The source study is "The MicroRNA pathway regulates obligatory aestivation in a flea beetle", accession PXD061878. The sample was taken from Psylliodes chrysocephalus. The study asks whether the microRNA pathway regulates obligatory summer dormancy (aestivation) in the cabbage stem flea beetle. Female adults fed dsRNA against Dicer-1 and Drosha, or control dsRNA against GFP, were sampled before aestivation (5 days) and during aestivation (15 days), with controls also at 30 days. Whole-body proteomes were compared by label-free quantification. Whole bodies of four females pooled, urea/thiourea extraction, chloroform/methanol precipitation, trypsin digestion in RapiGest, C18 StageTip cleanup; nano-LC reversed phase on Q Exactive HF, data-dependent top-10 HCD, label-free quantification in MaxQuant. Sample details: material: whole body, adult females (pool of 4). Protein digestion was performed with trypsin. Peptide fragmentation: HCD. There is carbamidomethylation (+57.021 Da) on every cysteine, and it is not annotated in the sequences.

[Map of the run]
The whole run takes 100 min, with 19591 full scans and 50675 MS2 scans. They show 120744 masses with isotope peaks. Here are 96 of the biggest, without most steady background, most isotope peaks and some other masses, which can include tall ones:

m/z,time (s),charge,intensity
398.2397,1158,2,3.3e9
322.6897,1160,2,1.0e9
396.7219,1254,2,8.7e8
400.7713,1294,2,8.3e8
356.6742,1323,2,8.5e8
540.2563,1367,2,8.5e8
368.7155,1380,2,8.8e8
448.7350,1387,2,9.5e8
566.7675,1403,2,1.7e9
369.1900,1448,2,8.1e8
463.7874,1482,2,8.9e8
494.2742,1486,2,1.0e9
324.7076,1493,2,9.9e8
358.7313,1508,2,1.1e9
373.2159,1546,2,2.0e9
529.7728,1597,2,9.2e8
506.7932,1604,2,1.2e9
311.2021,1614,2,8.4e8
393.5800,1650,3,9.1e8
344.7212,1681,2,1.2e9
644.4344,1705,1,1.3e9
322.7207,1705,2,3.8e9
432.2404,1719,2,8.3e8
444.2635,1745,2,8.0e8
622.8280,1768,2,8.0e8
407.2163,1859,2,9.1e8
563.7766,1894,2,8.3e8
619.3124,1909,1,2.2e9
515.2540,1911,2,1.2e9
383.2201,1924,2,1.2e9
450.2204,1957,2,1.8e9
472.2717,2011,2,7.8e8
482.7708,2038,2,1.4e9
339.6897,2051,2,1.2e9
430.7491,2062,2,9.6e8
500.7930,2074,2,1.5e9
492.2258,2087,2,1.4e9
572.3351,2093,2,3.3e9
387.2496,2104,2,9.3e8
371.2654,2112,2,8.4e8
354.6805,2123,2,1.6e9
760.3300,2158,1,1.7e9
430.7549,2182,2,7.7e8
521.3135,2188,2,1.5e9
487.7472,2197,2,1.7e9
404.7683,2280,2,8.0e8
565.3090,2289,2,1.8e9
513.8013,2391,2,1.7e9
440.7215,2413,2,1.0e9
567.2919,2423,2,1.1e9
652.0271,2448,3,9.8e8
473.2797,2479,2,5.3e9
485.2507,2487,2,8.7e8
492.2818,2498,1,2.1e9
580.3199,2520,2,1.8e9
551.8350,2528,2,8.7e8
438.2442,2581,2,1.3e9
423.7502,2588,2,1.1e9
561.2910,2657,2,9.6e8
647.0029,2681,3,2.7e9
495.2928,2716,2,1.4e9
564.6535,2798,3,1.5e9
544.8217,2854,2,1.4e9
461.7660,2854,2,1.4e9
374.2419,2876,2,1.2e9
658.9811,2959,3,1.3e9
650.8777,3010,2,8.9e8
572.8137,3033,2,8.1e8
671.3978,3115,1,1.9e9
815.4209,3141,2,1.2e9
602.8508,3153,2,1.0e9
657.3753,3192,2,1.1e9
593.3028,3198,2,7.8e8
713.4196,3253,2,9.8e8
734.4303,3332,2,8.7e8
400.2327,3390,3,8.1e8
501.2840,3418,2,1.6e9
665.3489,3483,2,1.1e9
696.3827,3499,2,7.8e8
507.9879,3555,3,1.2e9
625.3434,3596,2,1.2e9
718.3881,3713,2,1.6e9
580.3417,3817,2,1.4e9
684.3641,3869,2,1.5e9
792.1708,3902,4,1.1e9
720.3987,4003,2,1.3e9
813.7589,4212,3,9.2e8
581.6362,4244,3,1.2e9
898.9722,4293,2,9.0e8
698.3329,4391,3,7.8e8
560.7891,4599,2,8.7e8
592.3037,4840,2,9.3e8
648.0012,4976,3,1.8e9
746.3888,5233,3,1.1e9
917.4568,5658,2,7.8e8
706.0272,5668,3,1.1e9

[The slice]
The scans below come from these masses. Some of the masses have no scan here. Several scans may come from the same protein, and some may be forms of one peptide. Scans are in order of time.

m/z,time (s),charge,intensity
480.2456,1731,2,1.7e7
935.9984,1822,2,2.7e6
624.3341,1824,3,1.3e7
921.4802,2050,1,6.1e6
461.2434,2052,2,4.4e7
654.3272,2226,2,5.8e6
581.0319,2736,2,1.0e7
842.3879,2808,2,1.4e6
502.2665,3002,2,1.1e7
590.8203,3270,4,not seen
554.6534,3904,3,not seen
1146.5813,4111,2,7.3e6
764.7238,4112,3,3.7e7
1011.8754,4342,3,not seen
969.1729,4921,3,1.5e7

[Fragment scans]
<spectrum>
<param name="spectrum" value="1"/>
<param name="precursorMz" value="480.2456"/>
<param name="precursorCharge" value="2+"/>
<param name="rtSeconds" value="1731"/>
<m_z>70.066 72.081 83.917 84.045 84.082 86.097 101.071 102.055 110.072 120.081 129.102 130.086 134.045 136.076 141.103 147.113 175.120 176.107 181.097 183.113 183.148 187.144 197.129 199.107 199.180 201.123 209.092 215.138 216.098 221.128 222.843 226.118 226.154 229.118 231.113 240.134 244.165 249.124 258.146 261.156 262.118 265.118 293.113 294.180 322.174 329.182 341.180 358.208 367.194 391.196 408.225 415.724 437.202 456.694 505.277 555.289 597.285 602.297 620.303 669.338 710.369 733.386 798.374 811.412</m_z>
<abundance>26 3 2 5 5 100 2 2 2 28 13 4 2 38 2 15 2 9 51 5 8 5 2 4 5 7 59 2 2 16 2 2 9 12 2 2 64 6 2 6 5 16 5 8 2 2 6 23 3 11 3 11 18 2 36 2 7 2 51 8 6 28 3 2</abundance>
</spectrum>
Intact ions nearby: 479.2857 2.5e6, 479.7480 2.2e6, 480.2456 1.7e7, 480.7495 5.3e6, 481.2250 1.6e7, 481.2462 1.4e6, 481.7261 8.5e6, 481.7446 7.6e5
Ion assignments: 147.113 y1 | 244.165 y2 | 358.208 y3 | 505.277 y4 | 620.303 y5 | 733.386 y6 | 367.194 y6++ | 415.724 y7++ | 129.102 y1-H2O | 130.086 y1-NH3 | 226.154 y2-H2O | 341.180 y3-NH3 | 602.297 y5-H2O | 209.092 b2-H2O | 322.174 b3-H2O | 437.202 b4-H2O | 102.055 a1 | 199.107 a2 | 201.123 internal LD-CO | 229.118 internal LD | 262.118 internal FN | 70.066 imm P | 84.045 imm E-H2O | 84.082 imm K-NH3 | 86.097 imm L/I | 120.081 imm F
Proposed peptides:
* EPLDFNPK 99%
From: Uncharacterized protein (PSYICH_LOCUS4384, A0A9P0CR35)
Probably co-isolated: YENFFNK [z=2] - 261.156 y2 | 293.113 b2 | 408.225 y3 | 555.289 y4 | 669.338 y5 | 798.374 y6

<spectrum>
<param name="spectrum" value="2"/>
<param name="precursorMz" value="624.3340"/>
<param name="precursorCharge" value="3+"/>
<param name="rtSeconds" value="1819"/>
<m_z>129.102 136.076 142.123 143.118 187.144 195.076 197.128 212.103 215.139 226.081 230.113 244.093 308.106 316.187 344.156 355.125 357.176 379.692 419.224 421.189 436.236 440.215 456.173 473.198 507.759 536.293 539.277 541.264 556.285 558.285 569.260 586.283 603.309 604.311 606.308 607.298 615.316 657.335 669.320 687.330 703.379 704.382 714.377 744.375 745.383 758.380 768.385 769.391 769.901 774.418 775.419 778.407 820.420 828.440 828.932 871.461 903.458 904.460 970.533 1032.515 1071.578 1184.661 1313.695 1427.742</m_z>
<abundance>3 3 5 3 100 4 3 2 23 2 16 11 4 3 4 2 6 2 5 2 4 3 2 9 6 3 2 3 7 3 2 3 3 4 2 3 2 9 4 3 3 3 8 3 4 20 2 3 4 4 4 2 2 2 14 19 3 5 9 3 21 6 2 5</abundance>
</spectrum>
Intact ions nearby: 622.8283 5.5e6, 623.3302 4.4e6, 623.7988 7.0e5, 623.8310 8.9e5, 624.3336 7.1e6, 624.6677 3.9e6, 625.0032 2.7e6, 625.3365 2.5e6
Ion assignments: 419.224 y4 | 556.285 y5 | 657.335 y6 | 758.380 y7 | 379.692 y7++ | 871.461 y8 | 436.236 y8++ | 970.533 y9 | 1071.578 y10 | 536.293 y10++ | 1184.661 y11 | 1313.695 y12 | 1427.742 y13 | 714.377 y13++ | 778.407 y14++ | 828.932 y15++ | 215.139 b2 | 316.187 b3 | 558.285 b5 | 687.330 b6 | 129.102 y1-H2O | 769.901 y14-NH3++ | 820.420 y15-NH3++ | 197.128 b2-H2O | 541.264 b5-NH3 | 669.320 b6-H2O | 187.144 a2 | 212.103 internal TQ-H2O | 226.081 internal NE-H2O | 230.113 internal TQ | 244.093 internal NE | 344.156 internal TQN | 357.176 internal NEI | 473.198 internal TQNE
Proposed peptides:
* TITQNEITVITTHNTGK 99%
From: Uncharacterized protein (PSYICH_LOCUS4384, A0A9P0CR35)

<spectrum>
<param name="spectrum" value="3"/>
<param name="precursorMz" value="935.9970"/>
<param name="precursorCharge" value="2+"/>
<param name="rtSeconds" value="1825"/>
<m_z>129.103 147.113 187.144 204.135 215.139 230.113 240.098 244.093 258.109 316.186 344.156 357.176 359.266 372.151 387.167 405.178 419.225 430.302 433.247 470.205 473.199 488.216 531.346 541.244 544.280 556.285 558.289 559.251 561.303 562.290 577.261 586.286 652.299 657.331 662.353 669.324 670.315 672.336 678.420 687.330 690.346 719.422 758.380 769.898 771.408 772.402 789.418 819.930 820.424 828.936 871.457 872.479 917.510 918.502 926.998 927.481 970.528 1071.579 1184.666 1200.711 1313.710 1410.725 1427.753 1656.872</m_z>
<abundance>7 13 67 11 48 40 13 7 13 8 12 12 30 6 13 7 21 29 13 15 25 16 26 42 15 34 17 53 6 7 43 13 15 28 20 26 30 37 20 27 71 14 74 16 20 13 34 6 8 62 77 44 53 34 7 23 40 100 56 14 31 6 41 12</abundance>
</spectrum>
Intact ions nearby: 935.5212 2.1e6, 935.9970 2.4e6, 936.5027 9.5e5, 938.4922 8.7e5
The same neutral mass as scan 2, in a different charge state and at about the same time. Recurring here: that scan's y7, y8, y9, y10, y11, y12, y13 and y15++.
Ion assignments: 147.113 y1 | 204.135 y2 | 419.225 y4 | 556.285 y5 | 657.331 y6 | 758.380 y7 | 871.457 y8 | 970.528 y9 | 1071.579 y10 | 1184.666 y11 | 1313.710 y12 | 1427.753 y13 | 1656.872 y15 | 828.936 y15++ | 215.139 b2 | 316.186 b3 | 558.289 b5 | 687.330 b6 | 129.103 y1-H2O | 1410.725 y13-NH3 | 769.898 y14-NH3++ | 819.930 y15-H2O++ | 820.424 y15-NH3++ | 669.324 b6-H2O | 187.144 a2 | 926.998 precursor-H2O++ | 927.481 precursor-NH3++ | 230.113 internal TQ | 244.093 internal NE | 344.156 internal TQN | 357.176 internal NEI | 372.151 internal QNE | 473.199 internal TQNE
Proposed peptides:
* TITQNEITVITTHNTGK 99%
From: Uncharacterized protein (PSYICH_LOCUS4384, A0A9P0CR35)

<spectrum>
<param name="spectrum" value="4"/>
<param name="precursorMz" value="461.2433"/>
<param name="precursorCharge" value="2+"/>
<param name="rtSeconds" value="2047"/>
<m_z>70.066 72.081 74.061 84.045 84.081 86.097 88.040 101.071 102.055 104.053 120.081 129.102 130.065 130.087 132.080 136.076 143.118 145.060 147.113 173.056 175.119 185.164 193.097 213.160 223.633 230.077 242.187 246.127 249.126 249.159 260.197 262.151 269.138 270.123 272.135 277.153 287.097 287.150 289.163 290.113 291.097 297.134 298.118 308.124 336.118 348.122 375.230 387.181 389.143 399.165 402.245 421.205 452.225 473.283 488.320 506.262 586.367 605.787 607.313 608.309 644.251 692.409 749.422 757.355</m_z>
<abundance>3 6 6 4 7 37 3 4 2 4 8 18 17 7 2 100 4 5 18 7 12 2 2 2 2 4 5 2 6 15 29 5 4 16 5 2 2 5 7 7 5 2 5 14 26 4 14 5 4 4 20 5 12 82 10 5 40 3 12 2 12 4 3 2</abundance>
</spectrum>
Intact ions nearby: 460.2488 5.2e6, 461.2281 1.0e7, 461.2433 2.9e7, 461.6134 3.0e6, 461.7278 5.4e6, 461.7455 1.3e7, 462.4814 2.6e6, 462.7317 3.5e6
Ion assignments: 175.119 y1 | 262.151 y2 | 375.230 y3 | 488.320 y4 | 692.409 y6 | 230.077 b2 | 287.097 b3 | 88.040 a1 | 86.097 imm L/I | 120.081 imm F
Proposed peptides:
* DNGFIISR 90%
From: Uncharacterized protein (PSYICH_LOCUS4384, A0A9P0CR35)

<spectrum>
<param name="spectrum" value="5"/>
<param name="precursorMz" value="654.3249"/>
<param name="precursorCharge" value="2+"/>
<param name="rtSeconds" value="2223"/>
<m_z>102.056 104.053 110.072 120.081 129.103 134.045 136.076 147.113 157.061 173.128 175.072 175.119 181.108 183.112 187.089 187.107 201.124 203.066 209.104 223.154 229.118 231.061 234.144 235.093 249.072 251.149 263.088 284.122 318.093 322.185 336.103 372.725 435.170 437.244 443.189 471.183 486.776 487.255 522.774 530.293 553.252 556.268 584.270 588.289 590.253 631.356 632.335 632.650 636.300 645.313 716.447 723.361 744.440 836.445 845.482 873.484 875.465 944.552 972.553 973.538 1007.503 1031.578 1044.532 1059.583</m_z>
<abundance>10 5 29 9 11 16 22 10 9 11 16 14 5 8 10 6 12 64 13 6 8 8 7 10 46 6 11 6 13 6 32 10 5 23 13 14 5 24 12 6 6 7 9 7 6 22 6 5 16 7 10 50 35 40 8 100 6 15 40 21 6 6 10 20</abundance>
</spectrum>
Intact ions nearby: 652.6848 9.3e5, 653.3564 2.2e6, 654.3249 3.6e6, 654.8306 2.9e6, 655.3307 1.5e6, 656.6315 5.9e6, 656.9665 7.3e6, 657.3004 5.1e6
Ion assignments: 134.045 y1 | 249.072 y2 | 336.103 y3 | 435.170 y4 | 631.356 b5 | 744.440 b6 | 372.725 b6++ | 873.484 b7 | 437.244 b7++ | 972.553 b8 | 486.776 b8++ | 1059.583 b9 | 530.293 b9++ | 231.061 y2-H2O | 318.093 y3-H2O | 716.447 a6 | 845.482 a7 | 944.552 a8 | 175.072 internal SD-CO | 187.107 internal VS | 201.124 internal EV-CO | 203.066 internal SD | 229.118 internal EV | 102.056 imm E | 136.076 imm Y
Proposed peptides:
* RPLTYIEVSDD 99%
From: Uncharacterized protein (PSYICH_LOCUS4384, A0A9P0CR35)

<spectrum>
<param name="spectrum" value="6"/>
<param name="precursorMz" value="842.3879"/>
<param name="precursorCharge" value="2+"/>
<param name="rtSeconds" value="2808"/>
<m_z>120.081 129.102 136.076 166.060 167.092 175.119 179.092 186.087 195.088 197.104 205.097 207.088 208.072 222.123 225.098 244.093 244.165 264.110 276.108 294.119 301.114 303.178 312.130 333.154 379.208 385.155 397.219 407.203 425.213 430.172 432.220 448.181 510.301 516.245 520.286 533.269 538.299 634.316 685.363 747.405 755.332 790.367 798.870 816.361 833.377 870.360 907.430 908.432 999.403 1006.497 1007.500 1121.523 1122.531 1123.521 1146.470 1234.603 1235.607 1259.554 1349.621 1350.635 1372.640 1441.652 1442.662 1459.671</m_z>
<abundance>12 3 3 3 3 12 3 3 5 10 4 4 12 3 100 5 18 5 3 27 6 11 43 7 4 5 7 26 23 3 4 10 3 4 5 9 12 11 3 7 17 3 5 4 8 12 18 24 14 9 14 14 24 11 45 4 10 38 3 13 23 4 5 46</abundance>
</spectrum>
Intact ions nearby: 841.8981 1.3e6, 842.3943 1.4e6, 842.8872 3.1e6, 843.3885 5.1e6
Ion assignments: 175.119 y1 | 755.332 y5 | 870.360 y6 | 999.403 y7 | 1146.470 y8 | 1259.554 y9 | 1372.640 y10 | 1459.671 y11 | 798.870 y12++ | 225.098 b2 | 312.130 b3 | 425.213 b4 | 538.299 b5 | 685.363 b6 | 1441.652 y11-H2O | 207.088 b2-H2O | 294.119 b3-H2O | 407.203 b4-H2O | 520.286 b5-H2O | 197.104 a2 | 397.219 a4 | 510.301 a5 | 833.377 precursor-H2O++ | 120.081 imm F | 1442.662 y11-H2O iso1
Proposed peptides:
* SHSIIFEDCCFLR 99%
From: Uncharacterized protein (PSYICH_LOCUS4384, A0A9P0CR35)
Probably co-isolated: FGQDLDVCLTTEQR [z=2] - 205.097 b2 | 303.178 y2 | 333.154 b3 | 432.220 y3 | 448.181 b4 | 533.269 y4 | 634.316 y5 | 747.405 y6 | 907.430 y7 | 1006.497 y8 | 1121.523 y9 | 1234.603 y10

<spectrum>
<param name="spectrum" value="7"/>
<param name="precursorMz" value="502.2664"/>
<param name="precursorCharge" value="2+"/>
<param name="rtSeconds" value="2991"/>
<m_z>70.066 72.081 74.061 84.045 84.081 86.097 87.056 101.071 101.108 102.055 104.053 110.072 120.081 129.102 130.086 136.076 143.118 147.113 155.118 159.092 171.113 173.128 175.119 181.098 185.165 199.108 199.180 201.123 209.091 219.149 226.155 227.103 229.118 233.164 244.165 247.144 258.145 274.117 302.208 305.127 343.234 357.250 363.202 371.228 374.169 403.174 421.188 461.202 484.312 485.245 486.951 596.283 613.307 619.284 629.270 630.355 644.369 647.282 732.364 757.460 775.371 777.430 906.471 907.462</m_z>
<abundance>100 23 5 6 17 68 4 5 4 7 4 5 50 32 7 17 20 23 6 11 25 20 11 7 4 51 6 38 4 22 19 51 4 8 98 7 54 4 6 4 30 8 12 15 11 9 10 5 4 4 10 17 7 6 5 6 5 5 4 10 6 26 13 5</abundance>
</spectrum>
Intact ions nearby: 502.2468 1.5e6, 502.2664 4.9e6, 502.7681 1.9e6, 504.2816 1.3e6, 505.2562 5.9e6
Ion assignments: 147.113 y1 | 244.165 y2 | 357.250 y3 | 630.355 y5 | 777.430 y6 | 906.471 y7 | 227.103 b2 | 374.169 b3 | 461.202 b4 | 647.282 b5 | 129.102 y1-H2O | 130.086 y1-NH3 | 226.155 y2-H2O | 209.091 b2-H2O | 629.270 b5-H2O | 199.108 a2 | 619.284 a5 | 274.117 internal SW | 403.174 internal FSW-H2O | 421.188 internal FSW | 70.066 imm P | 84.045 imm E-H2O | 84.081 imm K-NH3 | 86.097 imm L/I | 101.108 imm K | 102.055 imm E | 120.081 imm F | 159.092 imm W
Proposed peptides:
* PEFSWLPK 99%
From: Uncharacterized protein (PSYICH_LOCUS4384, A0A9P0CR35)

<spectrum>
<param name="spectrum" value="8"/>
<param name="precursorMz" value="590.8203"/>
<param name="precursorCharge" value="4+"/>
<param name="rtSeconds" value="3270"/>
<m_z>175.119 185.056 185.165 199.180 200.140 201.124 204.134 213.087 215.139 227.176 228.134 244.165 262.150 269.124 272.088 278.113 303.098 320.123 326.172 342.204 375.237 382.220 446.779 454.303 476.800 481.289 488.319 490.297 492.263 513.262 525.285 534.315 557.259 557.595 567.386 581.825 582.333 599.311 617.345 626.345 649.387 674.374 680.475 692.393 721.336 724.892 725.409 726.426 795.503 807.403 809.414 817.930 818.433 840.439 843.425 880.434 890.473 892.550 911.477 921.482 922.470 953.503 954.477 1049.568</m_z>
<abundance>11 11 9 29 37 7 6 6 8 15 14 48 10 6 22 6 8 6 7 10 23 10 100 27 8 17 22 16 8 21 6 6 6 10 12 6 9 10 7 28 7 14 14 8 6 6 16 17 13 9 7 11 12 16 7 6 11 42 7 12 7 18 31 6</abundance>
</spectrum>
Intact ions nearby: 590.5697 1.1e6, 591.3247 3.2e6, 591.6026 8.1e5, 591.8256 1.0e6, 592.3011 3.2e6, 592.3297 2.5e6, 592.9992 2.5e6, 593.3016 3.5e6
Ion assignments: 175.119 y1 | 262.150 y2 | 375.237 y3 | 488.319 y4 | 921.482 y8 | 1049.568 y9 | 525.285 y9++ | 581.825 y10++ | 617.345 y11++ | 674.374 y12++ | 724.892 y13++ | 817.930 y15++ | 382.220 b3 | 513.262 b4 | 626.345 b5 | 725.409 b6 | 840.439 b7 | 911.477 b8 | 599.311 b11++ | 809.414 y15-NH3++ | 818.433 y15++ iso1
Proposed peptides:
* RPQMLVDATNALKDNGFIISR at M+1 99%
From: Uncharacterized protein (PSYICH_LOCUS4384, A0A9P0CR35)

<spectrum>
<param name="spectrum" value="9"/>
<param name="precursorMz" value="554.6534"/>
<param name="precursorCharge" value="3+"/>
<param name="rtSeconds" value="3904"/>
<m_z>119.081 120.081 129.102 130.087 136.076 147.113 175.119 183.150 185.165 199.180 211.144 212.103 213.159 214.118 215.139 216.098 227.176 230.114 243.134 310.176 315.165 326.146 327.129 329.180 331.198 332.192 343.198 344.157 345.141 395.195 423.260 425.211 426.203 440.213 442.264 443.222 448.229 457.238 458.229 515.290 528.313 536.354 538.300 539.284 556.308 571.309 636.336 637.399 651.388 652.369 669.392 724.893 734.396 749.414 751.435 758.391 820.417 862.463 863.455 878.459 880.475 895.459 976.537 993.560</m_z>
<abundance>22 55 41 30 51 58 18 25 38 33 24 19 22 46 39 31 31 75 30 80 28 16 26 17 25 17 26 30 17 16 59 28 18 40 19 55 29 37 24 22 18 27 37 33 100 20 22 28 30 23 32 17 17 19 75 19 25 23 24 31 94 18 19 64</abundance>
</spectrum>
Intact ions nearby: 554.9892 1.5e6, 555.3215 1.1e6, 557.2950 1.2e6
Ion assignments: 147.113 y1 | 310.176 y2 | 423.260 y3 | 751.435 y6 | 880.475 y7 | 993.560 y8 | 214.118 b2 | 315.165 b3 | 443.222 b4 | 556.308 b5 | 669.392 b6 | 129.102 y1-H2O | 130.087 y1-NH3 | 862.463 y7-H2O | 863.455 y7-NH3 | 976.537 y8-NH3 | 425.211 b4-H2O | 538.300 b5-H2O | 539.284 b5-NH3 | 651.388 b6-H2O | 652.369 b6-NH3 | 528.313 a5 | 199.180 internal IL-CO | 212.103 internal TQ-H2O | 215.139 internal TL | 216.098 internal NT | 227.176 internal IL | 230.114 internal TQ | 243.134 internal LE | 326.146 internal NTQ-H2O | 327.129 internal ENT-H2O | 329.180 internal NTL | 343.198 internal TQI | 344.157 internal NTQ | 345.141 internal ENT | 442.264 internal NTLL | 457.238 internal NTQI | 136.076 imm Y
Proposed peptides:
* VNTQILLENTLLYK 99%
From: Uncharacterized protein (PSYICH_LOCUS4384, A0A9P0CR35)

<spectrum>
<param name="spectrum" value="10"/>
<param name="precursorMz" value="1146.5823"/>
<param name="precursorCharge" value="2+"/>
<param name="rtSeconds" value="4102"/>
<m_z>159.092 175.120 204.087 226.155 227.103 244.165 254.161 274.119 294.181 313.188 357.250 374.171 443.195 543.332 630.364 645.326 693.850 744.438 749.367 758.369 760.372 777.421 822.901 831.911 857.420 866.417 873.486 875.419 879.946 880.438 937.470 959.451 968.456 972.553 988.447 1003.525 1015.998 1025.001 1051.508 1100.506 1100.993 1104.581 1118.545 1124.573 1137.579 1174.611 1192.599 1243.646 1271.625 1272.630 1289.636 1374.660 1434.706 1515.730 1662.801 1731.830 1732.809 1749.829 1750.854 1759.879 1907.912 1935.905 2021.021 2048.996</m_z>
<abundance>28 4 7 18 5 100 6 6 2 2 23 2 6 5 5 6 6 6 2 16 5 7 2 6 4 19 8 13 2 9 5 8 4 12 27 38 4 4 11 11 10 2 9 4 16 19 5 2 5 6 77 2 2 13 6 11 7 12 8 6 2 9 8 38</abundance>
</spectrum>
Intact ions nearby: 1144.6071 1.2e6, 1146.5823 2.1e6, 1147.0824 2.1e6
Against scan 5, the neutral mass is about 984.51 Da heavier. Recurring here: that scan's b6, b7 and b8. Shifted by that mass: scan 5's y1 to 1118.545 (y9 here).
Ion assignments: 244.165 y2 | 357.250 y3 | 543.332 y4 | 630.364 y5 | 777.421 y6 | 1003.525 y8 | 1118.545 y9 | 254.161 b2 | 744.438 b6 | 873.486 b7 | 972.553 b8 | 1174.611 b10 | 1289.636 b11 | 645.326 b11++ | 693.850 b12++ | 1515.730 b13 | 758.369 b13++ | 1662.801 b14 | 831.911 b14++ | 1749.829 b15 | 875.419 b15++ | 1935.905 b16 | 968.456 b16++ | 2048.996 b17 | 1025.001 b17++ | 226.155 y2-H2O | 1907.912 y16-H2O | 1271.625 b11-H2O | 749.367 b13-H2O++ | 822.901 b14-H2O++ | 1731.830 b15-H2O | 1732.809 b15-NH3 | 866.417 b15-H2O++ | 959.451 b16-H2O++ | 1015.998 b17-H2O++ | 1137.579 precursor-H2O++ | 227.103 internal PE | 274.119 internal SW | 374.171 internal PEF | 159.092 imm W | 1272.630 b11-H2O iso1
Proposed peptides:
* RPLTYIEVSDDPEFSWLPK 99%
From: Uncharacterized protein (PSYICH_LOCUS4384, A0A9P0CR35)

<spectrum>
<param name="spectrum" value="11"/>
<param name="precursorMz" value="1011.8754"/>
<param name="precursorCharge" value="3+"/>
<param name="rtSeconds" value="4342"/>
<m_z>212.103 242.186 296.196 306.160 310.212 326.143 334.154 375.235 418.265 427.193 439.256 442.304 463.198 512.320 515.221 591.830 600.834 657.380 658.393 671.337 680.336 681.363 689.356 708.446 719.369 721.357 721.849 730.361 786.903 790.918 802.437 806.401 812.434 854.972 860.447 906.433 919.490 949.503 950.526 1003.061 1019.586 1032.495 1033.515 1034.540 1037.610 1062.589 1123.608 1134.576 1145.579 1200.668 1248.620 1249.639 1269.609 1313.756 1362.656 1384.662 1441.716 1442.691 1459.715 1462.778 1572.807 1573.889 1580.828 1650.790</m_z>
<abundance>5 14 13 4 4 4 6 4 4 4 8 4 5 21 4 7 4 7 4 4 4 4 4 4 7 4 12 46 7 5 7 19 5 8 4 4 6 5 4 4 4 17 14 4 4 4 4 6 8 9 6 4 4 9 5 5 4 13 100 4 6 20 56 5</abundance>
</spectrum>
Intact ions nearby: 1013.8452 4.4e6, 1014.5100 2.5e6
Ion assignments: 375.235 y3 | 719.369 y6 | 806.401 y7 | 919.490 y8 | 1033.515 y9 | 1134.576 y10 | 1248.620 y11 | 1362.656 y12 | 1459.715 y13 | 730.361 y13++ | 1572.807 y14 | 786.903 y14++ | 860.447 y15++ | 512.320 b5 | 708.446 b7 | 1037.610 b10 | 1200.668 b11 | 600.834 b11++ | 1313.756 b12 | 657.380 b12++ | 1573.889 b14 | 1441.716 y13-H2O | 1442.691 y13-NH3 | 721.357 y13-H2O++ | 721.849 y13-NH3++ | 1019.586 b10-H2O | 591.830 b11-H2O++ | 212.103 internal PN | 296.196 internal VPV | 310.212 internal PVL | 326.143 internal PNN | 427.193 internal PNNT | 439.256 internal PVLE | 689.356 internal PVLESY
Proposed peptides:
* KNLGVPVLESYLFIPNNTNLSSQESIR at M+1 99%
From: Uncharacterized protein (PSYICH_LOCUS4384, A0A9P0CR35)

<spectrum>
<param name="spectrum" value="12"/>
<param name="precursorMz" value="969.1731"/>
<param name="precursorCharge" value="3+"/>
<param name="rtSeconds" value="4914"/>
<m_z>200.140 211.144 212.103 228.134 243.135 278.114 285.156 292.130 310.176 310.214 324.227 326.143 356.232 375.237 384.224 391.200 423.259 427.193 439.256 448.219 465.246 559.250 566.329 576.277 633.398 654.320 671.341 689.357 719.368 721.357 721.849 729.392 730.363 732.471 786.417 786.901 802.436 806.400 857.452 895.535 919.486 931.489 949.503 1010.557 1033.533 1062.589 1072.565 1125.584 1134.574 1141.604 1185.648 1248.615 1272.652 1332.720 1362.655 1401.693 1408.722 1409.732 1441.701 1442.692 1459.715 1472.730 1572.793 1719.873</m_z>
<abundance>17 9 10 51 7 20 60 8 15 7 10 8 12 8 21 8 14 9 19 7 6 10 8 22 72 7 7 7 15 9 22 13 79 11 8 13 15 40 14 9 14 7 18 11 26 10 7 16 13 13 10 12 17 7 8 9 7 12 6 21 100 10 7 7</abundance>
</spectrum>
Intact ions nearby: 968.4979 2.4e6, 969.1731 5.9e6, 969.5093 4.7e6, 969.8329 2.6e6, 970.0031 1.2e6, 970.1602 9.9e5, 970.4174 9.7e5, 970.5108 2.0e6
Ion assignments: 375.237 y3 | 719.368 y6 | 806.400 y7 | 919.486 y8 | 1033.533 y9 | 1134.574 y10 | 1248.615 y11 | 1362.655 y12 | 1459.715 y13 | 730.363 y13++ | 1572.793 y14 | 786.901 y14++ | 1719.873 y15 | 228.134 b2 | 285.156 b3 | 384.224 b4 | 1072.565 b10 | 1185.648 b11 | 1332.720 b12 | 1441.701 y13-H2O | 1442.692 y13-NH3 | 721.357 y13-H2O++ | 721.849 y13-NH3++ | 200.140 a2 | 356.232 a4 | 211.144 internal IP | 212.103 internal PN | 243.135 internal LE | 310.214 internal PVL | 326.143 internal PNN | 427.193 internal PNNT | 439.256 internal PVLE | 654.320 internal PNNTNL
Proposed peptides:
* NLGVPVLESYLFIPNNTNLSSQESIR at M+1 99%
From: Uncharacterized protein (PSYICH_LOCUS4384, A0A9P0CR35)

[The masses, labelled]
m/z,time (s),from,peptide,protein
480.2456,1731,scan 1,EPLDFNPK,Uncharacterized protein (A0A9P0CR35)
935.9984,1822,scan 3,TITQNEITVITTHNTGK,Uncharacterized protein (A0A9P0CR35)
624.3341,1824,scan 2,TITQNEITVITTHNTGK,Uncharacterized protein (A0A9P0CR35)
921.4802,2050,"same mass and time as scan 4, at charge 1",DNGFIISR,Uncharacterized protein (A0A9P0CR35)
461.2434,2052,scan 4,DNGFIISR,Uncharacterized protein (A0A9P0CR35)
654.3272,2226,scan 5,RPLTYIEVSDD,Uncharacterized protein (A0A9P0CR35)
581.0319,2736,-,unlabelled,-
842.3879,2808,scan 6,SHSIIFEDCCFLR,Uncharacterized protein (A0A9P0CR35)
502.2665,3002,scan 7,PEFSWLPK,Uncharacterized protein (A0A9P0CR35)
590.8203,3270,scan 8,RPQMLVDATNALKDNGFIISR at M+1,Uncharacterized protein (A0A9P0CR35)
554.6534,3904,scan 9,VNTQILLENTLLYK,Uncharacterized protein (A0A9P0CR35)
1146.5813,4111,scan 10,RPLTYIEVSDDPEFSWLPK,Uncharacterized protein (A0A9P0CR35)
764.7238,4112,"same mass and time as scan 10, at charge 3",RPLTYIEVSDDPEFSWLPK,Uncharacterized protein (A0A9P0CR35)
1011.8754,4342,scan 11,KNLGVPVLESYLFIPNNTNLSSQESIR at M+1,Uncharacterized protein (A0A9P0CR35)
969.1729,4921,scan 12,NLGVPVLESYLFIPNNTNLSSQESIR at M+1,Uncharacterized protein (A0A9P0CR35)

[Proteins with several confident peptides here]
- Scans 1, 2, 3, 4, 5, 6, 7, 8, 9, 10, 11 and 12: 11 peptides of Uncharacterized protein (PSYICH_LOCUS4384, A0A9P0CR35). These scans cover residues 849-861, 1043-1083, 1155-1200 and 1213-1231 of its 2276 residues.